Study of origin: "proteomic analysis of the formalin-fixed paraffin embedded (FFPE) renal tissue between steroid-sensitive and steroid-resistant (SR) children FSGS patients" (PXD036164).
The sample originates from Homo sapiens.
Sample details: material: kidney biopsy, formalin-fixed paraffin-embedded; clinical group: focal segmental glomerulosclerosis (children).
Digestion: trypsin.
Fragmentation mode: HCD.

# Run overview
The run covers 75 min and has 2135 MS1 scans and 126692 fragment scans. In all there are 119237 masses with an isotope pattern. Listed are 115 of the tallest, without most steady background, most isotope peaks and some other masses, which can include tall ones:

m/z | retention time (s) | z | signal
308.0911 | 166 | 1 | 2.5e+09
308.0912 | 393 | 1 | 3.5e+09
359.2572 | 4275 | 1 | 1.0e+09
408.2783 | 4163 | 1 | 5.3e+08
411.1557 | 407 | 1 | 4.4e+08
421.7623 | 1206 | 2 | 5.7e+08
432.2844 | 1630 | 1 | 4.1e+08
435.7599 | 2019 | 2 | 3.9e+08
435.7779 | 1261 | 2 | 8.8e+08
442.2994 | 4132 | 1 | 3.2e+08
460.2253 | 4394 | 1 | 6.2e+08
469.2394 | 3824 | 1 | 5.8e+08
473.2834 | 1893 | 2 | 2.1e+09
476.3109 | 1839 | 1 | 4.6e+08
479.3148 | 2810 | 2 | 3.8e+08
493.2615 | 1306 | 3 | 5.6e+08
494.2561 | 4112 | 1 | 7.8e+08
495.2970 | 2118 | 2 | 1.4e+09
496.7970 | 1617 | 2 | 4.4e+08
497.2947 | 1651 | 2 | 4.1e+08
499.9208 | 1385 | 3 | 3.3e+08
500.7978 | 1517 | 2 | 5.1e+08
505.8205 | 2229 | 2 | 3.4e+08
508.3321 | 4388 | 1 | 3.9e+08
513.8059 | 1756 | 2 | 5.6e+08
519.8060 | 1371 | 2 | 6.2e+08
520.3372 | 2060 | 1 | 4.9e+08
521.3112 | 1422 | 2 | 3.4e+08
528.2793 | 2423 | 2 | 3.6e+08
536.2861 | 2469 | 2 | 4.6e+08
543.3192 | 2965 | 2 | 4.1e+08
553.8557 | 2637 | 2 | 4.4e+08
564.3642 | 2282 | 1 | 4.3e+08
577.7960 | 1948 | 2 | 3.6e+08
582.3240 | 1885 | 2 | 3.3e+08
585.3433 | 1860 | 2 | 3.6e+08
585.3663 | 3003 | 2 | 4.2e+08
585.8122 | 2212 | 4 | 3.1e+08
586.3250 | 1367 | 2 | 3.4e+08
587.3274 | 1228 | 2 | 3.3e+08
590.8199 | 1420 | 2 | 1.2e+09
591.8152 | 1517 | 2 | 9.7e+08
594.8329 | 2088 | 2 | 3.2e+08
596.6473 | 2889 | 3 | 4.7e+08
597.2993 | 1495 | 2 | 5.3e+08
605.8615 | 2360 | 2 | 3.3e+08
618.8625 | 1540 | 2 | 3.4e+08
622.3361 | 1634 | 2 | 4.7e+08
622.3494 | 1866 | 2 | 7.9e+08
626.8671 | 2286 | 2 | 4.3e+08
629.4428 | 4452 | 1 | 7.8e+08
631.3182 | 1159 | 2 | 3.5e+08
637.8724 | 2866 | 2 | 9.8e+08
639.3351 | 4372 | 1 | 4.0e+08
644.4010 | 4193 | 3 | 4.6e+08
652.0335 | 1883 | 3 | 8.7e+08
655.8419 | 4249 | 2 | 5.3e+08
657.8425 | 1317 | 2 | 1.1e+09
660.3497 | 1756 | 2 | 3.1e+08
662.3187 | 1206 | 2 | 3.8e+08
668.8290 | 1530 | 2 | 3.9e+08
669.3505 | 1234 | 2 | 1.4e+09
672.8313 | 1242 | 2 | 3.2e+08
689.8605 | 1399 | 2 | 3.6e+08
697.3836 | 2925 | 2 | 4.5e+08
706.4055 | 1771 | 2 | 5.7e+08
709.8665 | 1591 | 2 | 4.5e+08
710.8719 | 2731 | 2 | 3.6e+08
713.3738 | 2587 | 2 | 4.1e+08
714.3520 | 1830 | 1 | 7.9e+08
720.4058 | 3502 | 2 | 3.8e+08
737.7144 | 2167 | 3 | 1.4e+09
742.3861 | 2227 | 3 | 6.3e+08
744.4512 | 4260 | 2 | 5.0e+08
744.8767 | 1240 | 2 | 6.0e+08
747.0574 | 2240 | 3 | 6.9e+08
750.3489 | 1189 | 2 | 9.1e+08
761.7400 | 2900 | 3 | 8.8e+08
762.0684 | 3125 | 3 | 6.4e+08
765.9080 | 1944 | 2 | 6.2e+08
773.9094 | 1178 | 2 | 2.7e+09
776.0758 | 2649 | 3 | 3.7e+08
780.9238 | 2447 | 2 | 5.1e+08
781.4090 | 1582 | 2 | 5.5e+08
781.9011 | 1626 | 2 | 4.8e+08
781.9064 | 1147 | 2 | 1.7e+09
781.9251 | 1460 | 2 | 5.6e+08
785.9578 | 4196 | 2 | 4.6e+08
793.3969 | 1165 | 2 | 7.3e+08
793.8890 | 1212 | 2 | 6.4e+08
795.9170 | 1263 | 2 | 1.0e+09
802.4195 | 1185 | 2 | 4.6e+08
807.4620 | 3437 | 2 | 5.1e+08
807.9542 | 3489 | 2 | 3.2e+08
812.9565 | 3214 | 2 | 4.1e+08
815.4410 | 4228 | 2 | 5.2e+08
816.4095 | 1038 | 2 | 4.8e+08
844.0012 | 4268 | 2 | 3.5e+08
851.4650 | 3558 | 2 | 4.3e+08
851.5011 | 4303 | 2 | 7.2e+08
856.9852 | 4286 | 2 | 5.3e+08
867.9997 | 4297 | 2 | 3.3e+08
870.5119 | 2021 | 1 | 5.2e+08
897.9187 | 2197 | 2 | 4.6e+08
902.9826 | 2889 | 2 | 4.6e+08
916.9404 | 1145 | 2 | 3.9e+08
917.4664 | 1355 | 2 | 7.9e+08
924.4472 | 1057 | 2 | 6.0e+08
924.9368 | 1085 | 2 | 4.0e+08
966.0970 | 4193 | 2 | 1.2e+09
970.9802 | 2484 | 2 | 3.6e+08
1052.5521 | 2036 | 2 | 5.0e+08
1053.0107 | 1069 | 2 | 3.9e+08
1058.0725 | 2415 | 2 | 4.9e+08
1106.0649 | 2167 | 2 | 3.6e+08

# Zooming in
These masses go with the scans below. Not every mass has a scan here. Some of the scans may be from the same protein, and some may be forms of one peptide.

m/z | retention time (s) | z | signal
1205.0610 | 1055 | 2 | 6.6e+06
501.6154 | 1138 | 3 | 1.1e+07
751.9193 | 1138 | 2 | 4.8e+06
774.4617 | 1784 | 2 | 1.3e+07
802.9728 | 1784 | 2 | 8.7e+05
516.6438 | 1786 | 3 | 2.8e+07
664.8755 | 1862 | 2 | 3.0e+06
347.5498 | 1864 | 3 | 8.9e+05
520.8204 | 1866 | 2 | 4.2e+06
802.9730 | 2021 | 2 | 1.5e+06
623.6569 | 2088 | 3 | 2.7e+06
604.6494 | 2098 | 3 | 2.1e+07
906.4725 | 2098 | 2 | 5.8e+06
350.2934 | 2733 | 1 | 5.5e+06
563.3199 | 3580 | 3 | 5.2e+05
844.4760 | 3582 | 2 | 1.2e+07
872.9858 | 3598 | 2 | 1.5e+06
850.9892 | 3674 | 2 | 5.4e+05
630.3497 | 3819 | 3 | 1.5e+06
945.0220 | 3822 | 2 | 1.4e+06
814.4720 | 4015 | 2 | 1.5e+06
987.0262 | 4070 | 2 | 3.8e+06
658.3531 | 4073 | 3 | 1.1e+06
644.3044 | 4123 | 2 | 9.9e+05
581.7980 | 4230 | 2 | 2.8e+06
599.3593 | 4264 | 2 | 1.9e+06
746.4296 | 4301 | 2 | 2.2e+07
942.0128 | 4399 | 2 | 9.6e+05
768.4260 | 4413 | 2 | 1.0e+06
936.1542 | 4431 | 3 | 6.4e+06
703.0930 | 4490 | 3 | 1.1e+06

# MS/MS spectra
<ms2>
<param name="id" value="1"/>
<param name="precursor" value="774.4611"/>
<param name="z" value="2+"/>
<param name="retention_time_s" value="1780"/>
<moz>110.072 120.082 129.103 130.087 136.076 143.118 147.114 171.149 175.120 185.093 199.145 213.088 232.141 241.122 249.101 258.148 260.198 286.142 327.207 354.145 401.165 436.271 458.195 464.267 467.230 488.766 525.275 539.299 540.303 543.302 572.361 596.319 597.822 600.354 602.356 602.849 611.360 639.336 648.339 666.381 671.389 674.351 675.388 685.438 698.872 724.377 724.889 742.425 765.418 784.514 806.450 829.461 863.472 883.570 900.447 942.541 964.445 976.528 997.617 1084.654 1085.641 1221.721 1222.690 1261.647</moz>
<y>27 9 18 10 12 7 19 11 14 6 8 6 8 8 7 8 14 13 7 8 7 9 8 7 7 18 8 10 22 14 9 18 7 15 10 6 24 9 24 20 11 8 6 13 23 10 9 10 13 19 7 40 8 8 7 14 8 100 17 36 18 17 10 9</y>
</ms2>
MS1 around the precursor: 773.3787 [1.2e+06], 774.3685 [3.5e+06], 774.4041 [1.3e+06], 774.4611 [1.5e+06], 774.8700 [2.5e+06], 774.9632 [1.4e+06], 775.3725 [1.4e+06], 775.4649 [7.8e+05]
Fragment assignments:
H immonium: 110.072
a2: 171.149
y1: 175.120
b2: 199.145
y2: 232.141
b3: 327.207
a4: 436.271
b4: 464.267
y5: 572.361
b11++: 602.356
y11-NH3++: 602.849
y11++: 611.360
y12-H2O++: 666.381
y12++: 675.388
y6: 685.438
y7: 784.514
b8: 863.472
y8: 883.570
y9: 997.617
y10: 1084.654
y11: 1221.721
Likeliest peptide: VVQHSNVVINLIGR [0.99]

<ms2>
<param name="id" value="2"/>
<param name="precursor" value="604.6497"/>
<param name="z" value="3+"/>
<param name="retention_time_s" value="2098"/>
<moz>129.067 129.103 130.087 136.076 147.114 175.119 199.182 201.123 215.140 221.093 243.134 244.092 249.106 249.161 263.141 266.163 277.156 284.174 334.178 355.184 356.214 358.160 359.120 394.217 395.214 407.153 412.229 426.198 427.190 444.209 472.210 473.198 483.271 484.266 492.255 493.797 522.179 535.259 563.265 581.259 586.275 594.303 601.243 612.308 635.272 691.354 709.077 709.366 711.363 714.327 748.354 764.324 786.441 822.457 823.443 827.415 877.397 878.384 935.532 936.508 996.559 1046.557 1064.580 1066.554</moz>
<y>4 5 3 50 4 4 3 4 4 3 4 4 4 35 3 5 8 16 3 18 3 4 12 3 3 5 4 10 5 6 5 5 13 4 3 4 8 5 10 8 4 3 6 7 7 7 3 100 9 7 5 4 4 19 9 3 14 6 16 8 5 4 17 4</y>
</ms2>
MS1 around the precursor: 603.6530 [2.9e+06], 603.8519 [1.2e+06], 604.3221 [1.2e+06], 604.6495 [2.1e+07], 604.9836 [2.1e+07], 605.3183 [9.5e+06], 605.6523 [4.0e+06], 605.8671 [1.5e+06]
Fragment assignments:
internal GA: 129.067
y1-H2O: 129.103
y1-NH3: 130.087
Y immonium: 136.076
y1: 147.114
internal IE-CO: 215.140
internal YG: 221.093
internal IE: 243.134
internal GAD: 244.092
a2: 249.161
y2-H2O: 266.163
b2: 277.156
y2: 284.174
b3: 334.178
y6++: 355.184
internal DIE: 358.160
internal GADD: 359.120
y3: 412.229
internal PEAQ: 426.198
y4: 483.271
y5-H2O: 594.303
y5: 612.308
b6: 635.272
y6-H2O: 691.354
y6: 709.366
b7: 748.354
y7: 822.457
b8: 877.397
y8: 935.532
y9-H2O: 1046.557
y9: 1064.580
Likeliest peptide: IYGADDIELLPEAQHK [0.99]

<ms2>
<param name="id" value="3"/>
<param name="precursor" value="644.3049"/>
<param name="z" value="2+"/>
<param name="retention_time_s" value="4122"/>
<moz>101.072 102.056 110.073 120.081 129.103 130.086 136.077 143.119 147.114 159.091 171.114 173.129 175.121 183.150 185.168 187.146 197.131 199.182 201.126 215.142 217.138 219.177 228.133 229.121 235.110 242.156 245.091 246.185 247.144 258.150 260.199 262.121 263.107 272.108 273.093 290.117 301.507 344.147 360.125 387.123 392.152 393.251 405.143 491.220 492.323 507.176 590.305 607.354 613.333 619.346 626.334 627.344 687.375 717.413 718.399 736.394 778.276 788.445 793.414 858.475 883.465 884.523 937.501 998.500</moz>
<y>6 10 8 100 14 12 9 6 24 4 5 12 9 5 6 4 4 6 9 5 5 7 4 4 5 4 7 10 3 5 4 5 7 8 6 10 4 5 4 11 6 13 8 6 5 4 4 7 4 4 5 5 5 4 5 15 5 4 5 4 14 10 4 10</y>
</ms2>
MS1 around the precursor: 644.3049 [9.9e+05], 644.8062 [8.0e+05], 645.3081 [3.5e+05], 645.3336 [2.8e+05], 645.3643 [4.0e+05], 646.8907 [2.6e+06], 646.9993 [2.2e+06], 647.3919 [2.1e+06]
Fragment assignments:
E immonium: 102.056
F immonium: 120.081
y1-H2O: 129.103
y1-NH3: 130.086
y1: 147.114
internal FD-CO: 235.110
y2: 246.185
a2: 262.121
internal FD: 263.107
b2-H2O: 272.108
b2-NH3: 273.093
b2: 290.117
internal EDV: 344.147
internal DFE: 392.152
y3: 393.251
b3: 405.143
internal FEDV: 491.220
y4: 492.323
internal DFED: 507.176
y5: 607.354
y6: 736.394
b6-H2O: 778.276
y7: 883.465
y8: 998.500
Likeliest peptide: [Formyl]-NFDFEDVFVK [0.85]

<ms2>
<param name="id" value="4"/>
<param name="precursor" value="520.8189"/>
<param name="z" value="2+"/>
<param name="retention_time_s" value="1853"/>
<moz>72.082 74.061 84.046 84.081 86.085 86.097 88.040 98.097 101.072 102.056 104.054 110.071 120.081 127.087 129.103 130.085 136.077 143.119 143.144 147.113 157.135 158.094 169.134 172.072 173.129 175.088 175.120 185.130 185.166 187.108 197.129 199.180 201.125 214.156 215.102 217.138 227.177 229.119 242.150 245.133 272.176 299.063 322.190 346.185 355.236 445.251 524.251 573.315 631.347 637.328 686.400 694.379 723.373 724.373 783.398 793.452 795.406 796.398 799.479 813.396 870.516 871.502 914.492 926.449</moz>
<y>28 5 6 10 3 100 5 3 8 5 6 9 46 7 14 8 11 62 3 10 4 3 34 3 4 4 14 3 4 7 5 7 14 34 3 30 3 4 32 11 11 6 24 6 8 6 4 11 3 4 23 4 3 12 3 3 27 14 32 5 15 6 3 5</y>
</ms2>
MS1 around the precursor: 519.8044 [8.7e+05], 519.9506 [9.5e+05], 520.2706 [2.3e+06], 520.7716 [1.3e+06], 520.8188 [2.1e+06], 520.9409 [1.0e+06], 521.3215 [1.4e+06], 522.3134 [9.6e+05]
Fragment assignments:
V immonium: 72.082
Q-NH3 immonium: 84.046
L/I immonium: 86.097
Q immonium: 101.072
a1: 143.119
internal AI-CO: 157.135
y1-NH3: 158.094
internal GN: 172.072
y1: 175.120
internal AI: 185.130
internal IL-CO: 199.180
a2: 214.156
internal IL: 227.177
b2: 242.150
y3: 346.185
b3: 355.236
y4: 445.251
y5: 573.315
y6: 686.400
y7: 799.479
y8: 870.516
Likeliest peptide: [Carbamidomethyl]-LAILQVGNR [0.85]

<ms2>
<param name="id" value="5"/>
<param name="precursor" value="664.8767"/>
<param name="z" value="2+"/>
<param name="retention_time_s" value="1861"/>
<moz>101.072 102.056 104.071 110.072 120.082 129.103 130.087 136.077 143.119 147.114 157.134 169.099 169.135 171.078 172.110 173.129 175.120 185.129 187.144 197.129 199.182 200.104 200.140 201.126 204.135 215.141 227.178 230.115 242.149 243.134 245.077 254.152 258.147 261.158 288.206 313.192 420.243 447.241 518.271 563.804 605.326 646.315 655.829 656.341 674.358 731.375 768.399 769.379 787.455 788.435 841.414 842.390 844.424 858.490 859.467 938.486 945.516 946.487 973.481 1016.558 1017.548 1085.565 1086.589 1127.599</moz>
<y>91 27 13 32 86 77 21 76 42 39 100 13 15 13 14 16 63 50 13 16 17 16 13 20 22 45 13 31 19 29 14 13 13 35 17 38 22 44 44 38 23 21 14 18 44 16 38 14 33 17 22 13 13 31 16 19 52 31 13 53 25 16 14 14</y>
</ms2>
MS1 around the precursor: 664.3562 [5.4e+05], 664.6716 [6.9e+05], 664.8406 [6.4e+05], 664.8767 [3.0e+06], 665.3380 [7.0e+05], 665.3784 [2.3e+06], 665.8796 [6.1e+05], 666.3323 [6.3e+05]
Fragment assignments:
Q immonium: 101.072
y1-H2O: 129.103
y1-NH3: 130.087
y1: 147.114
a2: 157.134
b2: 185.129
y2: 204.135
internal ASA: 230.115
y3: 261.158
b3: 313.192
y4: 447.241
y5: 518.271
y11-H2O++: 563.804
y6: 674.358
y7: 787.455
y8: 858.490
y9: 945.516
y10: 1016.558
y11-NH3: 1127.599
Likeliest peptide: ALQASALK[Formyl]AWGGK [0.90]

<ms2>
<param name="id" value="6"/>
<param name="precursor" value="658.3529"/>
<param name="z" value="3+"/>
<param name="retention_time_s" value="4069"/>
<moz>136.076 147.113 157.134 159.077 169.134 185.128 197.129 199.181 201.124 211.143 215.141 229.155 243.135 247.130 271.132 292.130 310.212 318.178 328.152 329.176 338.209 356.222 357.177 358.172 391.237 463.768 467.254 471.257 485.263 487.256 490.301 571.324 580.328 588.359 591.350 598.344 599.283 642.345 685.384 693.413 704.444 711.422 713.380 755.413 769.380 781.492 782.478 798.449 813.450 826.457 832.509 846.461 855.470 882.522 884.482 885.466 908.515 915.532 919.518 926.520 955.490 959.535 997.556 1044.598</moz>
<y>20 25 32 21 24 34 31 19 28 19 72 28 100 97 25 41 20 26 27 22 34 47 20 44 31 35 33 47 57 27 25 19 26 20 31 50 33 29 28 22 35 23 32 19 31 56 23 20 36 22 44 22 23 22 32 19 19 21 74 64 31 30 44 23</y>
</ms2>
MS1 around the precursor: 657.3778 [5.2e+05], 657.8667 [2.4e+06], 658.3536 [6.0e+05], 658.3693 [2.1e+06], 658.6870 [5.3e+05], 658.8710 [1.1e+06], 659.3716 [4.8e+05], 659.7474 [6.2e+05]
Fragment assignments:
y1: 147.113
a2: 159.077
y3: 391.237
y4: 490.301
y5: 591.350
y6: 704.444
y8: 832.509
y18-NH3++: 885.466
y9: 919.518
Likeliest peptide: GEPVSAEDLGVSGALTVLMK [0.90]
Likely interfering peptide: ELIEIISGAAALD, charge 2, m/z 657.87; its peaks: b2 243.135, y2 247.130, b4 485.263, b5 598.344, b9 926.520, b10 997.556

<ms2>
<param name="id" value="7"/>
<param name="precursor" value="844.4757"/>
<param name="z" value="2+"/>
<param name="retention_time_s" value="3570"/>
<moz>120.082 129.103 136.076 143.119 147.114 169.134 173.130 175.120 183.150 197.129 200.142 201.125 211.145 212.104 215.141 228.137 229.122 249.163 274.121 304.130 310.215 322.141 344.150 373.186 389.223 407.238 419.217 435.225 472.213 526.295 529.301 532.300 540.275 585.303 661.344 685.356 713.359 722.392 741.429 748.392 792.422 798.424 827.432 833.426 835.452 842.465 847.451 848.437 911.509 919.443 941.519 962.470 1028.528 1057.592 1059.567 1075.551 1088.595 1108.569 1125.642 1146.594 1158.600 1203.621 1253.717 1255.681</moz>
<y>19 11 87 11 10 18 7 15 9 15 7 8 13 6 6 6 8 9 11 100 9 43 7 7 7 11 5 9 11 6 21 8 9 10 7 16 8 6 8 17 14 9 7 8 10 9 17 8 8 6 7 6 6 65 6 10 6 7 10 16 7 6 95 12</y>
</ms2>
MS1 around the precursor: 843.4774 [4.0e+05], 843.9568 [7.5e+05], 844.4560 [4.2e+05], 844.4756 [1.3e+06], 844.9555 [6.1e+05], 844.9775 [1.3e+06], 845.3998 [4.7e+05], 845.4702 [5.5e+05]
Fragment assignments:
y1-H2O: 129.103
Y immonium: 136.076
y1: 147.114
internal PV-CO: 169.134
internal IP-CO: 183.150
internal PV: 197.129
internal IP: 211.145
b3-H2O: 304.130
internal IPV: 310.215
b3: 322.141
y4: 419.217
b4: 435.225
y10++: 529.301
y5: 532.300
y6: 661.344
y7: 748.392
precursor-H2O++: 835.452
y8: 847.451
y10: 1057.592
y12: 1253.717
Likeliest peptide: GTYIPVPIVSELQSGK [0.99]

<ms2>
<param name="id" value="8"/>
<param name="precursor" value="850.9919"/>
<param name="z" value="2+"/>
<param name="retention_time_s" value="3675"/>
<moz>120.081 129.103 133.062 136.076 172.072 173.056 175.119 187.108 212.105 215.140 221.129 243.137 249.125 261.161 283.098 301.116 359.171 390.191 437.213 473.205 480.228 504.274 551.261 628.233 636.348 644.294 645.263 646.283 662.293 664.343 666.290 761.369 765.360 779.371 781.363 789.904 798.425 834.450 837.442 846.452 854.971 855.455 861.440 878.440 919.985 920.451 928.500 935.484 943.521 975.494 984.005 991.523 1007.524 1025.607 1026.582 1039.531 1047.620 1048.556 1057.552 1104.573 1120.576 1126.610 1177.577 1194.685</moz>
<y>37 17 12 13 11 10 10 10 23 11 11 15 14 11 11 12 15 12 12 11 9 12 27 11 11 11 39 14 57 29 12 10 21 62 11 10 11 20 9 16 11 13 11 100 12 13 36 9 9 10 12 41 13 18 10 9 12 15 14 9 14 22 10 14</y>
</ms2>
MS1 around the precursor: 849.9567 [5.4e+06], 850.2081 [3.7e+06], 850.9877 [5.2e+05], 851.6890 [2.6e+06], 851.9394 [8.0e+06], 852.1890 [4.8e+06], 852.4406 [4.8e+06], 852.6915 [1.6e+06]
Fragment assignments: -
Likeliest peptide: no peptide assigned

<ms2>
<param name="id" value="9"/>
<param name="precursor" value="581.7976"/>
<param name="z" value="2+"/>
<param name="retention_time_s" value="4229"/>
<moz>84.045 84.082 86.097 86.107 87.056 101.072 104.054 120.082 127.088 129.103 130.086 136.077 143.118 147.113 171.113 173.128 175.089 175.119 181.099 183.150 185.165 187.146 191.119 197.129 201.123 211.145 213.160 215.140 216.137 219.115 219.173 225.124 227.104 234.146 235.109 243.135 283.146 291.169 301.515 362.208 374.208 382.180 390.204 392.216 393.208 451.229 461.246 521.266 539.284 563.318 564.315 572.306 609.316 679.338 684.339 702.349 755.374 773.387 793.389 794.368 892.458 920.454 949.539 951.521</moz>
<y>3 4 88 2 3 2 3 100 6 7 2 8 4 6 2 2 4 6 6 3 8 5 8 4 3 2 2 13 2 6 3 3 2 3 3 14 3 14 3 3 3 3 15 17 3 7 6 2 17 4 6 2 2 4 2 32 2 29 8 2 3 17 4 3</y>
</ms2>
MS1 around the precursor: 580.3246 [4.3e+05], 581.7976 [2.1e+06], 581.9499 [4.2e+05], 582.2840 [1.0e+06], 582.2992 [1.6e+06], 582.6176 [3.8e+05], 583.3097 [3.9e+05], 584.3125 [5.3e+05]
Fragment assignments:
K-NH3 immonium: 84.082
L/I immonium: 86.097
F immonium: 120.082
y1-H2O: 129.103
y1-NH3: 130.086
Y immonium: 136.077
y1: 147.113
internal FA-CO: 191.119
a2: 215.140
y2-H2O: 216.137
internal FA: 219.115
b2-H2O: 225.124
y2: 234.146
internal AY: 235.109
b2: 243.135
y3: 291.169
a3: 362.208
y4-H2O: 374.208
internal FAY: 382.180
b3: 390.204
y4: 392.216
b4: 461.246
y5: 539.284
y6-H2O: 684.339
y6: 702.349
y7-H2O: 755.374
y7: 773.387
y8: 920.454
Likeliest peptide: [Formyl]-TIFAYFTGSK [0.90]

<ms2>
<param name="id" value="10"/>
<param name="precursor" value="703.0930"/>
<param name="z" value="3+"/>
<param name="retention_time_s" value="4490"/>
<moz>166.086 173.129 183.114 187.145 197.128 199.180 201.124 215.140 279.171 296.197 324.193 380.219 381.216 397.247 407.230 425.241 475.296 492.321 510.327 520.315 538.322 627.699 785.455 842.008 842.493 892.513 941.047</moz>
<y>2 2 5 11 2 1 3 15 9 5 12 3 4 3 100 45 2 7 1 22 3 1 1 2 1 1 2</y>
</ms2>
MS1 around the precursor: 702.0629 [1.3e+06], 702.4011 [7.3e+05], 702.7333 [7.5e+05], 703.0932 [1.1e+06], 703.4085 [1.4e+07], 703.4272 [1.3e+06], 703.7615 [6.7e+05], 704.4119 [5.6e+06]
Fragment assignments:
a2: 199.180
y18+++: 627.699
y15++: 785.455
y16++: 842.008
y17++: 892.513
y18++: 941.047
Likeliest peptide: ILPTLEAVAALGNK[Methyl]VVESLR [0.20] / ILPTLE[Methyl]AVAALGNKVVESLR [0.05] / ILPTLEAVAALGNKVVE[Methyl]SLR [0.05]

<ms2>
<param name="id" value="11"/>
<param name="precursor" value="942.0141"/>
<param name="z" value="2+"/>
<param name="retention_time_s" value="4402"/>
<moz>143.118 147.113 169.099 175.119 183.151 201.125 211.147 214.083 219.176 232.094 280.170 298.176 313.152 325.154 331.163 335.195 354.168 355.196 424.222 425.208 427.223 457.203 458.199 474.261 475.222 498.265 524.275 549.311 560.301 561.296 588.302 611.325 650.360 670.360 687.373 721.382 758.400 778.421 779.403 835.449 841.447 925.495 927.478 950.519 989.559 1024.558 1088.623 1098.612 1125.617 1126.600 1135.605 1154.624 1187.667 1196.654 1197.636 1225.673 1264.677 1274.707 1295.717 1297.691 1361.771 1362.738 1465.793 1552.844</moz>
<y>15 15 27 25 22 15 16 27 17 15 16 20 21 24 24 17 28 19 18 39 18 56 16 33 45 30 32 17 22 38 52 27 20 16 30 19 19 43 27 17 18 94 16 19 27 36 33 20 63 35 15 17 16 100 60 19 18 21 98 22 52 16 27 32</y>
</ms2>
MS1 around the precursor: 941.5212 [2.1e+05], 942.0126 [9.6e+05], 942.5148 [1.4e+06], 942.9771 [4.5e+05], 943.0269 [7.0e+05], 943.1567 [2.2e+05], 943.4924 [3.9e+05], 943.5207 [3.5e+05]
Fragment assignments:
y1: 175.119
internal TV: 201.125
b2-H2O: 214.083
b2: 232.094
b3-H2O: 313.152
b3: 331.163
b5-H2O: 457.203
b5: 475.222
y5: 549.311
b6: 588.302
y6: 650.360
b7: 687.373
b8: 758.400
y8: 778.421
b9-H2O: 841.447
y9: 925.495
y10: 1024.558
y11: 1125.617
y12: 1196.654
y13: 1295.717
y15: 1465.793
y16: 1552.844
Likeliest peptide: [Carbamidomethyl]-SSVSGIVATVFGATGFLGR [0.75]

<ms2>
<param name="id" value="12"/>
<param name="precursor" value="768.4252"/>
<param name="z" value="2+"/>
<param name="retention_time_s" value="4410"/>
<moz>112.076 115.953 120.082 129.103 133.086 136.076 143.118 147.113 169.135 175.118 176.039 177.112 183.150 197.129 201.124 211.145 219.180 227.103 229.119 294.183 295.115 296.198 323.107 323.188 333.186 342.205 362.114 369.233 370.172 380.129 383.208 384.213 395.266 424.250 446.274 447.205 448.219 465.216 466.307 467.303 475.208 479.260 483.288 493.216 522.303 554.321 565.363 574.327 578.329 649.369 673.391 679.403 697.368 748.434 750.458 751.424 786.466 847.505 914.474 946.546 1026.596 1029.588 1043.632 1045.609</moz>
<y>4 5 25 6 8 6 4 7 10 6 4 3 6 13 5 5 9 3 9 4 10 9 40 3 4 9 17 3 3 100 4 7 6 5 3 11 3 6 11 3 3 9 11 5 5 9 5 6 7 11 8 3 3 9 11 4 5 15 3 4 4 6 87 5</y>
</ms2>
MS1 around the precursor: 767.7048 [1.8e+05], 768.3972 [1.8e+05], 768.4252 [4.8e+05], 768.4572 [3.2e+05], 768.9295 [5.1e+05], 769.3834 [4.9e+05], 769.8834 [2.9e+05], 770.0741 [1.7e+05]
Fragment assignments:
F immonium: 120.082
y1-H2O: 129.103
y1: 147.113
internal PV-CO: 169.135
b1: 176.039
internal IP-CO: 183.150
internal PV: 197.129
internal IP: 211.145
y2: 294.183
a2: 295.115
internal PVV: 296.198
b2: 323.107
b3-H2O: 362.114
b3: 380.129
internal PVVV: 395.266
a4: 465.216
internal PVVVA: 466.307
b4-H2O: 475.208
y4: 479.260
b4: 493.216
y5: 578.329
y6: 649.369
y7: 748.434
y8: 847.505
y10-NH3: 1026.596
y10: 1043.632
Likeliest peptide: [Formyl]-M[Oxidation]FGIPVVVAVNAFK [0.90]

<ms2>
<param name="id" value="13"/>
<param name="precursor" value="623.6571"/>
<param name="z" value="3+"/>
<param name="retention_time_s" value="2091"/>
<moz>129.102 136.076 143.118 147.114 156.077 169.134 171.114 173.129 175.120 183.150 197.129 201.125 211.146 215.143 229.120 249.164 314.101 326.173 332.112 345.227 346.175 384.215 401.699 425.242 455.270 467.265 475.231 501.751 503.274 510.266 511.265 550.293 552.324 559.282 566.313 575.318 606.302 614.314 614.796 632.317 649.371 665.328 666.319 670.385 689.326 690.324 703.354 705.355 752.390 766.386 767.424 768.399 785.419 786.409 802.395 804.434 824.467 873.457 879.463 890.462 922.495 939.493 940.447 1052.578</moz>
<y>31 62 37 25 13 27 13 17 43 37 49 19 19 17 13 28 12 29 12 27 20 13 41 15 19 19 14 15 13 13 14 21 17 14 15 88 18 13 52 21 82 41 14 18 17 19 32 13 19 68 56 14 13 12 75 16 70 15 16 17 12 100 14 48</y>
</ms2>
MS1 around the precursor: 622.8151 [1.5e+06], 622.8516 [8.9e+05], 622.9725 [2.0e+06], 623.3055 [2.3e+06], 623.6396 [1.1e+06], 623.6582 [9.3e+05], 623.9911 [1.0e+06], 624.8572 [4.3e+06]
Fragment assignments:
y1-H2O: 129.102
Y immonium: 136.076
y1: 147.114
a2: 249.164
y6: 766.386
y13++: 768.399
y7: 879.463
Likeliest peptide: IYGADDIELLPEAQH[Carbamidomethyl]K [0.35]

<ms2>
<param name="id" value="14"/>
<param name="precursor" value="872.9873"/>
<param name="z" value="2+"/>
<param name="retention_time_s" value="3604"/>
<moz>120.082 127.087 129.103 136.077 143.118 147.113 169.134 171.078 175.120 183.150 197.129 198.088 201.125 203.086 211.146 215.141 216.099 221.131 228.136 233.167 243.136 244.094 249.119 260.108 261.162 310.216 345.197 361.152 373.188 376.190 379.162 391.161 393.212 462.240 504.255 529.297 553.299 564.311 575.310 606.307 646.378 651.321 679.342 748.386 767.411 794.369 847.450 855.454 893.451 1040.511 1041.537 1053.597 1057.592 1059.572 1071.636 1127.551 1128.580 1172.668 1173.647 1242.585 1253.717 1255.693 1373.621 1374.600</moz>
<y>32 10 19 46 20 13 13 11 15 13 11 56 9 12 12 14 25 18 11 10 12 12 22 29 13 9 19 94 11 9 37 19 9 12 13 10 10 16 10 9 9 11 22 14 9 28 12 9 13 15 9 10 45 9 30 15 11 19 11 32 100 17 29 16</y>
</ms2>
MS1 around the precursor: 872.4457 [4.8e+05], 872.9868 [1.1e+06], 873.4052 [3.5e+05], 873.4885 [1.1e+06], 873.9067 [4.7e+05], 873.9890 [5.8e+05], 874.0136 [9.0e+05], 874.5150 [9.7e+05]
Fragment assignments:
y1-H2O: 129.103
Y immonium: 136.077
y1: 147.113
b2-H2O: 198.088
b2: 216.099
b3-H2O: 361.152
b3: 379.162
y10++: 529.297
y7: 748.386
b7-H2O: 767.411
y8: 847.450
y10: 1057.592
y12: 1253.717
Likeliest peptide: [Carbamidomethyl]-GTYIPVPIVSELQSGK [0.40]

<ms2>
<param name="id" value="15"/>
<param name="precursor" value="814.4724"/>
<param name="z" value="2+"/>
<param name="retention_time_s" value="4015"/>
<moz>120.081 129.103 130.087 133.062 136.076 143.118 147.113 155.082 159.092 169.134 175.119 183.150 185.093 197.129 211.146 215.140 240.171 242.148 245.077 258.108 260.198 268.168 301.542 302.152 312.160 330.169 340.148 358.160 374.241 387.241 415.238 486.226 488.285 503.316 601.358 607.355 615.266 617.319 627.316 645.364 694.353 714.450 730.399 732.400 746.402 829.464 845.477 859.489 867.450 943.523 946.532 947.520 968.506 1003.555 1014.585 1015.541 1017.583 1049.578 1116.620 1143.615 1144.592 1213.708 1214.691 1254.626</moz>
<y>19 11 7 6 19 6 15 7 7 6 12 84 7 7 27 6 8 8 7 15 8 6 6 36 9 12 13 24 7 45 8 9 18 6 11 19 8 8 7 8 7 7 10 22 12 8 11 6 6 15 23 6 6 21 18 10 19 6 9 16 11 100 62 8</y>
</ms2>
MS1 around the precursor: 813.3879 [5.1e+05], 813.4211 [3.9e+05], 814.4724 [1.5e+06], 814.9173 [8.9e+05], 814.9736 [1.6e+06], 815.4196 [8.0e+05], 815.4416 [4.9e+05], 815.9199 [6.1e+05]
Fragment assignments:
F immonium: 120.081
y1-H2O: 129.103
y1-NH3: 130.087
y1: 147.113
W immonium: 159.092
internal GPI: 268.168
b3: 302.152
a4: 387.241
b4: 415.238
y4: 503.316
y11++: 607.355
b14-H2O++: 732.400
y7: 859.489
y8: 946.532
y9: 1003.555
y10: 1116.620
y11: 1213.708
Likeliest peptide: FGPIPLGSLGWK[Formyl]TVK [0.85]

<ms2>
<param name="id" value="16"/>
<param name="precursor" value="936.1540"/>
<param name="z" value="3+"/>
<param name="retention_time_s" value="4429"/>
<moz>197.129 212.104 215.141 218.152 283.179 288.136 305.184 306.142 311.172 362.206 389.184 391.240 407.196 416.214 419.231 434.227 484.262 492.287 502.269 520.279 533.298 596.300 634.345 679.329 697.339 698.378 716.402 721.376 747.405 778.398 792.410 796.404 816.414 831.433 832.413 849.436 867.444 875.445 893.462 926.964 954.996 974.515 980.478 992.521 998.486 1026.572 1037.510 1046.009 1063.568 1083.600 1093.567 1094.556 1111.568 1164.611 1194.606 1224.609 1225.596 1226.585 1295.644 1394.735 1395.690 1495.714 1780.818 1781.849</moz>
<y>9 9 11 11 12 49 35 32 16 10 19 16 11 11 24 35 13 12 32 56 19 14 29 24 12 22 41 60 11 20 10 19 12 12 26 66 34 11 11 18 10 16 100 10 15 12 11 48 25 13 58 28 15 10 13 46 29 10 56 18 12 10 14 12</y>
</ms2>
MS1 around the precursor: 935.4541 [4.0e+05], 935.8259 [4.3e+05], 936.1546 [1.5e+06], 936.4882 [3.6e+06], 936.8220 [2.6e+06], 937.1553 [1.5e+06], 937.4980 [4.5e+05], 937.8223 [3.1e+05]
Fragment assignments:
internal PV: 197.129
internal PGG: 212.104
internal IT: 215.141
y2: 218.152
b3-H2O: 288.136
y3: 305.184
internal VPGG: 311.172
a4: 391.240
y4-H2O: 416.214
b4: 419.231
y4: 434.227
a5: 492.287
b5-H2O: 502.269
b5: 520.279
y5: 533.298
y6: 634.345
b7: 716.402
y7: 721.376
y8-H2O: 831.433
y8-NH3: 832.413
y8: 849.436
y9: 980.478
b11: 1026.572
y21-NH3++: 1037.510
b12: 1083.600
y10: 1093.567
y24++: 1194.606
y11: 1224.609
y12: 1295.644
b15-H2O: 1394.735
Likeliest peptide: ASFITPVPGGVGPMTVAMLMQSTVESAK [0.99]

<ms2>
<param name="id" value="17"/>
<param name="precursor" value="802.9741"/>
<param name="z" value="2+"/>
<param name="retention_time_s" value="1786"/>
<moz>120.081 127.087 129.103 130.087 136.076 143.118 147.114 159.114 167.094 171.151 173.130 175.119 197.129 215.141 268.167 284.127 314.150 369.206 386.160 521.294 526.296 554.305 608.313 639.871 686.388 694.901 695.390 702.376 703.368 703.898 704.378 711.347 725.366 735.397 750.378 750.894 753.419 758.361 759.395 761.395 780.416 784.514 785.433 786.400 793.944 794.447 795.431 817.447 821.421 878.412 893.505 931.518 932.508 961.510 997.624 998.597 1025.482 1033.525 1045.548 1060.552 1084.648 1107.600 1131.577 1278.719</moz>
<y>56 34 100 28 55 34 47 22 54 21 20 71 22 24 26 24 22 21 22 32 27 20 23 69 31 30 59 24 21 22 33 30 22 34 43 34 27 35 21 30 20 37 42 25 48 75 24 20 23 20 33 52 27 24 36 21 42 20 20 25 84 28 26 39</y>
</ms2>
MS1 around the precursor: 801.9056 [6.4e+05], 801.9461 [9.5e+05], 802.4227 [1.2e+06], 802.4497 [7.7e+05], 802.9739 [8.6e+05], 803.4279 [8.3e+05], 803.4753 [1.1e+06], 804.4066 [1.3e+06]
Against scan 1, this peptide measures about 57.03 Da heavier. Shared peaks include scan 1's y1, y7, y9 and y10. Moved by the same mass, divided by the ion's charge: scan 1's y11 to 1278.719, y11++ to 639.871, y12++ to 703.898.
Fragment assignments:
a2: 171.151
y1: 175.119
b5: 608.313
y11++: 639.871
y12-H2O++: 694.901
y12-NH3++: 695.390
y12++: 703.898
y13++: 753.419
y7: 784.514
precursor-NH3++: 794.447
b7: 821.421
y9: 997.624
y10: 1084.648
y11: 1278.719
Likeliest peptide: VVQH[Carbamidomethyl]SNVVINLIGR [0.90]

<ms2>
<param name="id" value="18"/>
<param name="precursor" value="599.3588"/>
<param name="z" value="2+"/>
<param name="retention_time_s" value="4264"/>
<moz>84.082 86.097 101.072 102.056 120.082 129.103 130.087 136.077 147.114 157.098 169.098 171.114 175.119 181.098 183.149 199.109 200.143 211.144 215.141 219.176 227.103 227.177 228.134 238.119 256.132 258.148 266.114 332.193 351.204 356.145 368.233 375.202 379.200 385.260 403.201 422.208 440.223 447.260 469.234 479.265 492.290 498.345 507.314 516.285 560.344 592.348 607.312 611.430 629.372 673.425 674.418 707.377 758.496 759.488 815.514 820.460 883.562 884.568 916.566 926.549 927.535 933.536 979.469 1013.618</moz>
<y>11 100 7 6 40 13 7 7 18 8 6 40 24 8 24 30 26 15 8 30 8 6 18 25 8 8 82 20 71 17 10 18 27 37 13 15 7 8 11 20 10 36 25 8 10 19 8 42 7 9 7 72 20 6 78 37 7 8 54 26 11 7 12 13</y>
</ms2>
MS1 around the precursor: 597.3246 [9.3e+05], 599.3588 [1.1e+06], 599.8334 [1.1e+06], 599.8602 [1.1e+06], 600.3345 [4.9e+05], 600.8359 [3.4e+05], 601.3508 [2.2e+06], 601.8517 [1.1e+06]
Fragment assignments:
L/I immonium: 86.097
F immonium: 120.082
a2: 157.098
y1: 175.119
internal PTG-H2O: 238.119
internal PTG: 256.132
y3-NH3: 368.233
y3: 385.260
internal PTGF: 403.201
b5-H2O: 422.208
b5: 440.223
y4: 498.345
y9++: 507.314
internal PTGFI: 516.285
y5: 611.430
internal PTGFIL: 629.372
y6: 758.496
y7: 815.514
y8: 916.566
y9: 1013.618
Likeliest peptide: [Formyl]-GVPTGFILPIR [0.85]

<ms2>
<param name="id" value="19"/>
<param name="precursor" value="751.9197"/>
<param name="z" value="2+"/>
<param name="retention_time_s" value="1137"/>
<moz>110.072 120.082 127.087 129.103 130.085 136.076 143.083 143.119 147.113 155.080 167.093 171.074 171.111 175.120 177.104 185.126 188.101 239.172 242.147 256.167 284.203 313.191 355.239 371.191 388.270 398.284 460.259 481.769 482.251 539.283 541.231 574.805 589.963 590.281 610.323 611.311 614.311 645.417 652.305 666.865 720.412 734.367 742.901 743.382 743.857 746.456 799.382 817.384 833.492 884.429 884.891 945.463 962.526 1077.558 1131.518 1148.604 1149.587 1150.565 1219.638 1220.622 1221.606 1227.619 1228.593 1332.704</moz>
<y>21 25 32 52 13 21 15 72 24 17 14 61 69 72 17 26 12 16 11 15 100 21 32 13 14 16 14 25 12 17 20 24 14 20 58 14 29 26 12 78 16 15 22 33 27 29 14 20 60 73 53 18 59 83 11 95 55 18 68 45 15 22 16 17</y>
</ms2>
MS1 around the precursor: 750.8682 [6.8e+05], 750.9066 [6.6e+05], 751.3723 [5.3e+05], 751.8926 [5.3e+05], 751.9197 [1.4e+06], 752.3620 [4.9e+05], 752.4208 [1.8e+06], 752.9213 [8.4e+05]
Fragment assignments:
internal AA: 143.083
a2: 143.119
b2: 171.111
y1: 175.120
internal LAA: 256.167
b3: 284.203
b4: 355.239
y3: 388.270
y9++: 481.769
y10++: 539.283
y11++: 574.805
y12++: 610.323
y6: 645.417
y13++: 666.865
precursor-H2O++: 742.901
y7: 746.456
y8: 833.492
y9: 962.526
y10: 1077.558
y11: 1148.604
y12: 1219.638
y13: 1332.704
Likeliest peptide: GILAADESTGSIAK[Methyl]R [0.85]

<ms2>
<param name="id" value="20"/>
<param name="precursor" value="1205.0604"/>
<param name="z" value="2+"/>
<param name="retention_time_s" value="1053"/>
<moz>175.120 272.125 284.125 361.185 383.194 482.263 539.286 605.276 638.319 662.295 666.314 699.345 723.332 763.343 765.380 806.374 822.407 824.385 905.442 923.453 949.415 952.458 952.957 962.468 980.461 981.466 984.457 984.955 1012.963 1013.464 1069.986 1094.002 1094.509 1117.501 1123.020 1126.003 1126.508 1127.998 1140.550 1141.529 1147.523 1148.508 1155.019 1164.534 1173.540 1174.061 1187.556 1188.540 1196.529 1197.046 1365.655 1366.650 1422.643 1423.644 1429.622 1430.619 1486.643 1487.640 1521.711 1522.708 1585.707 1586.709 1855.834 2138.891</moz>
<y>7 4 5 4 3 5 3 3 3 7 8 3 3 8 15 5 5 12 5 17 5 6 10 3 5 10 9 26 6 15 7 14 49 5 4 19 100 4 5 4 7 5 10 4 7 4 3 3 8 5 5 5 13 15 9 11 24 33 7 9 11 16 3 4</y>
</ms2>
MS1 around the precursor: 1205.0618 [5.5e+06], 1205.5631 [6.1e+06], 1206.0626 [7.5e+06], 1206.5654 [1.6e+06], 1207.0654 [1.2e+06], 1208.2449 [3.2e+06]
Fragment assignments:
y1: 175.120
b3: 272.125
internal GP[Oxidation]P[Oxidation]: 284.125
y3: 361.185
internal P[Oxidation]P[Oxidation]GV: 383.194
internal P[Oxidation]P[Oxidation]GVV: 482.263
internal P[Oxidation]P[Oxidation]GVVG: 539.286
y5: 605.276
y6: 662.295
y7-CH4SO: 699.345
y7: 763.343
b9-H2O: 806.374
b9: 824.385
b10-H2O: 905.442
b10: 923.453
y9: 949.415
y20-CH4SO++: 952.458
y20-CH4SO++ iso1: 952.957
b11-H2O: 962.468
b11: 980.461
y20++: 984.457
y21++: 1012.963
y23-NH3++: 1117.501
y23++: 1126.003
y11: 1147.523
b13-H2O: 1187.556
b13-NH3: 1188.540
precursor-NH3++: 1196.529
y14: 1429.622
y14 iso1: 1430.619
y15: 1486.643
y15 iso1: 1487.640
y16: 1585.707
y16 iso1: 1586.709
Likeliest peptide: TGP[Oxidation]P[Oxidation]GP[Oxidation]P[Oxidation]GVVGPQGPTGETGPM[Oxidation]GER [0.50] / TGP[Oxidation]P[Oxidation]GP[Oxidation]P[Oxidation]GVVGPQGPTGETGP[Oxidation]MGER [0.20]

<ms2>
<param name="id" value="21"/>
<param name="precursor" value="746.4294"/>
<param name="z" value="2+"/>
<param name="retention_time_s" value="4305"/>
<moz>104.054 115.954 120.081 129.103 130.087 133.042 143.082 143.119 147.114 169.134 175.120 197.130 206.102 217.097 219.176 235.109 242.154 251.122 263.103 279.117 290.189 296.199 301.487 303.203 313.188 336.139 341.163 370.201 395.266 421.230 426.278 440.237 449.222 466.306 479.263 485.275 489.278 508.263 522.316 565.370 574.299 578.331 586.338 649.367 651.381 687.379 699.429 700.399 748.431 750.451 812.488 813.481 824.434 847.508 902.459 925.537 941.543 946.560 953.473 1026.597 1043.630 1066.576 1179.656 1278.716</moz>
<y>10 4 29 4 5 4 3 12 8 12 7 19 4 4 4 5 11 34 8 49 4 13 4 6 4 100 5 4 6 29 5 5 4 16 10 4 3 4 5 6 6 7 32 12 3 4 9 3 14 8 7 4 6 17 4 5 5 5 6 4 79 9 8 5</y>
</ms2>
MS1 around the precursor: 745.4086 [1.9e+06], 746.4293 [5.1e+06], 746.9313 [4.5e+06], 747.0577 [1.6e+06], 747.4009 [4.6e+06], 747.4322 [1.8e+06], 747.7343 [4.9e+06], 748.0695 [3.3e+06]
Against scan 12, this peptide measures about 43.99 Da lighter. The peaks in common include that scan's y1, y4, y5, y6, y7, y8 and y10. Moved by the same mass: scan 12's b2 to 279.117, b3 to 336.139, b4 to 449.222.
Fragment assignments:
M immonium: 104.054
F immonium: 120.081
y1-H2O: 129.103
y1-NH3: 130.087
y1: 147.114
internal PV-CO: 169.134
internal PV: 197.130
a2: 251.122
b2: 279.117
internal PVV: 296.199
b3: 336.139
internal PVVV: 395.266
a4: 421.230
b4: 449.222
internal PVVVA: 466.306
y4: 479.263
y10++: 522.316
internal PVVVAV: 565.370
y5: 578.331
y6: 649.367
y7: 748.431
y8: 847.508
y9: 946.560
y10-NH3: 1026.597
y10: 1043.630
Likeliest peptide: MFGIPVVVAVNAFK [0.99]
Likely interfering peptide: FDVNTSAVQVLIEHIGNLDR, charge 3, m/z 747.40; its peaks: y1 175.120, b2 263.103, y5 574.299, y6 687.379, y7 824.434, y10 1179.656, y11 1278.716

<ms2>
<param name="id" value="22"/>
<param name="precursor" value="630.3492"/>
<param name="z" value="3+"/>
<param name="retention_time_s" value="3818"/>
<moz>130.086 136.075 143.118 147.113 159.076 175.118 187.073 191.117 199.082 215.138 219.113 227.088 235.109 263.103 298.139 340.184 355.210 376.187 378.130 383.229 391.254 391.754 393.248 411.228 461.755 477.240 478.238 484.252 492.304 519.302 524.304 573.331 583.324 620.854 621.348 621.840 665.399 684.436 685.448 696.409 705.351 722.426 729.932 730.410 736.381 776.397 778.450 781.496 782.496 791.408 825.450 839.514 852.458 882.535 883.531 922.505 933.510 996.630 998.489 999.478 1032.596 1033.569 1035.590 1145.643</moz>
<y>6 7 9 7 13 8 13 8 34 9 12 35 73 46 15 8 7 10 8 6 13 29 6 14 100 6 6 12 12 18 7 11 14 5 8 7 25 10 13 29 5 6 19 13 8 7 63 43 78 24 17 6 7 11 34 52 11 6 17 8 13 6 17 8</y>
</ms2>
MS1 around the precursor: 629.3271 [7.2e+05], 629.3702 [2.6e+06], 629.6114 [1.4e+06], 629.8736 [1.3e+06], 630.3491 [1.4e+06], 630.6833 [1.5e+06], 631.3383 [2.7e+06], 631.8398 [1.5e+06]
Fragment assignments:
a2: 159.076
y1: 175.118
b2: 187.073
y14+++: 519.302
y10++: 573.331
y12++: 665.399
y13++: 729.932
y14++: 778.450
y7: 791.408
y8: 933.510
y9: 1032.596
Likeliest peptide: DAFPEAIIVK[Methyl]PSDIFGR [0.90]

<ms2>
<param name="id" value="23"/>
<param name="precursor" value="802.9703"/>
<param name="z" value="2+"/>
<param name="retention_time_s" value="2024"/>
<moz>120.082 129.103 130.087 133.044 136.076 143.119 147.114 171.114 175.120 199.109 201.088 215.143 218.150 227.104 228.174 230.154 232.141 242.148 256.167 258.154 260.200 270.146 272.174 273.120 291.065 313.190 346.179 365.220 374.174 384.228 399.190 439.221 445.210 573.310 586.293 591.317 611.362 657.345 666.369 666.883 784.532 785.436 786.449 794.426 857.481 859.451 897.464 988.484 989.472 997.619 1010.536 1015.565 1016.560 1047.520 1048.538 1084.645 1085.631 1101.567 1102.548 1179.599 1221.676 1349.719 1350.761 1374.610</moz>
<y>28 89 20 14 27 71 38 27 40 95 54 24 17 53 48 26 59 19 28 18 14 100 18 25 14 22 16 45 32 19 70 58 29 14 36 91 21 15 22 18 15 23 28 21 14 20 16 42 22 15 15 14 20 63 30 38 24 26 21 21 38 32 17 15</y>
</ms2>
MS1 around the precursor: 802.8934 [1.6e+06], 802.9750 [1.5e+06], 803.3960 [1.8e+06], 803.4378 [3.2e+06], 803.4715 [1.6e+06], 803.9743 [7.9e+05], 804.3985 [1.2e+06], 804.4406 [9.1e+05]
Fragment assignments: -
Likeliest peptide: none found

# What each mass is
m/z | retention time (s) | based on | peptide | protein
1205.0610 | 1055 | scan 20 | TGP[Oxidation]P[Oxidation]GP[Oxidation]P[Oxidation]GVVGPQGPTGETGPM[Oxidation]GER (uncertain) | COL5A1, if the peptide is right
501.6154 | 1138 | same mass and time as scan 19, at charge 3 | GILAADESTGSIAK[Methyl]R | ALDOA
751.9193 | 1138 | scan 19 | GILAADESTGSIAK[Methyl]R | ALDOA
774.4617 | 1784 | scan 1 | VVQHSNVVINLIGR | NDUFA9
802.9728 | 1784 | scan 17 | VVQH[Carbamidomethyl]SNVVINLIGR | NDUFA9
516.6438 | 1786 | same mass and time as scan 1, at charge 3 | VVQHSNVVINLIGR | NDUFA9
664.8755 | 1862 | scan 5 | ALQASALK[Formyl]AWGGK | ALDOA
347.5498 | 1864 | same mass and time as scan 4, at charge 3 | [Carbamidomethyl]-LAILQVGNR | MTHFD1
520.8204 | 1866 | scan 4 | [Carbamidomethyl]-LAILQVGNR | MTHFD1
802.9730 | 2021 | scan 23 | unknown | -
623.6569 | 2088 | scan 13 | IYGADDIELLPEAQH[Carbamidomethyl]K (only a guess) | MTHFD1, if the peptide is right
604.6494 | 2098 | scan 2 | IYGADDIELLPEAQHK | MTHFD1
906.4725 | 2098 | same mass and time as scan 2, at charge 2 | IYGADDIELLPEAQHK | MTHFD1
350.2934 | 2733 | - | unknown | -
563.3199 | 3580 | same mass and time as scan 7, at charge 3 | GTYIPVPIVSELQSGK | F13A1
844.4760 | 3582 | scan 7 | GTYIPVPIVSELQSGK | F13A1
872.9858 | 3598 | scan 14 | [Carbamidomethyl]-GTYIPVPIVSELQSGK (only a guess) | F13A1, if the peptide is right
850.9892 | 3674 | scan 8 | unknown | -
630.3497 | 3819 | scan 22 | DAFPEAIIVK[Methyl]PSDIFGR | NDUFA9
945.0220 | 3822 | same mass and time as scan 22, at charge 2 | DAFPEAIIVK[Methyl]PSDIFGR | NDUFA9
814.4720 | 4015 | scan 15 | FGPIPLGSLGWK[Formyl]TVK | NDUFA9
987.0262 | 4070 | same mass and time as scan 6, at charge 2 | GEPVSAEDLGVSGALTVLMK | MTHFD1
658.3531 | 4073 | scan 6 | GEPVSAEDLGVSGALTVLMK | MTHFD1
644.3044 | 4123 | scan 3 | [Formyl]-NFDFEDVFVK | NDUFA9
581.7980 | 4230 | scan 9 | [Formyl]-TIFAYFTGSK | TXNDC17
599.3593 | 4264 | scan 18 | [Formyl]-GVPTGFILPIR | MTHFD1
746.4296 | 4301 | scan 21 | MFGIPVVVAVNAFK | MTHFD1
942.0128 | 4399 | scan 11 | [Carbamidomethyl]-SSVSGIVATVFGATGFLGR (uncertain) | NDUFA9, if the peptide is right
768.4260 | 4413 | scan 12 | [Formyl]-M[Oxidation]FGIPVVVAVNAFK | MTHFD1
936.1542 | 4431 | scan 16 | ASFITPVPGGVGPMTVAMLMQSTVESAK | MTHFD1
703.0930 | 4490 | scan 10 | ILPTLEAVAALGNK[Methyl]VVESLR (only a guess) | ILF2, if the peptide is right

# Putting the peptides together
- Scans 1, 3, 15, 17 and 22: 4 peptides of NADH dehydrogenase [ubiquinone] 1 alpha subcomplex subunit 9, mitochondrial (NDUFA9, Q16795). These scans cover residues 119-132, 138-147, 193-209 and 223-237 of its 377 residues. Scan 11 may belong here too.
- Scans 2, 4, 6, 12, 16, 18 and 21: 6 peptides of C-1-tetrahydrofolate synthase, cytoplasmic (MTHFD1, P11586). These scans cover residues 38-46, 265-292, 597-616, 747-760, 833-848 and 879-889 of its 935 residues. Scan 13 may belong here too.
- Scans 5 and 19: 2 peptides of Fructose-bisphosphate aldolase A (ALDOA, P04075). These scans cover residues 29-43 and 305-317 of its 364 residues.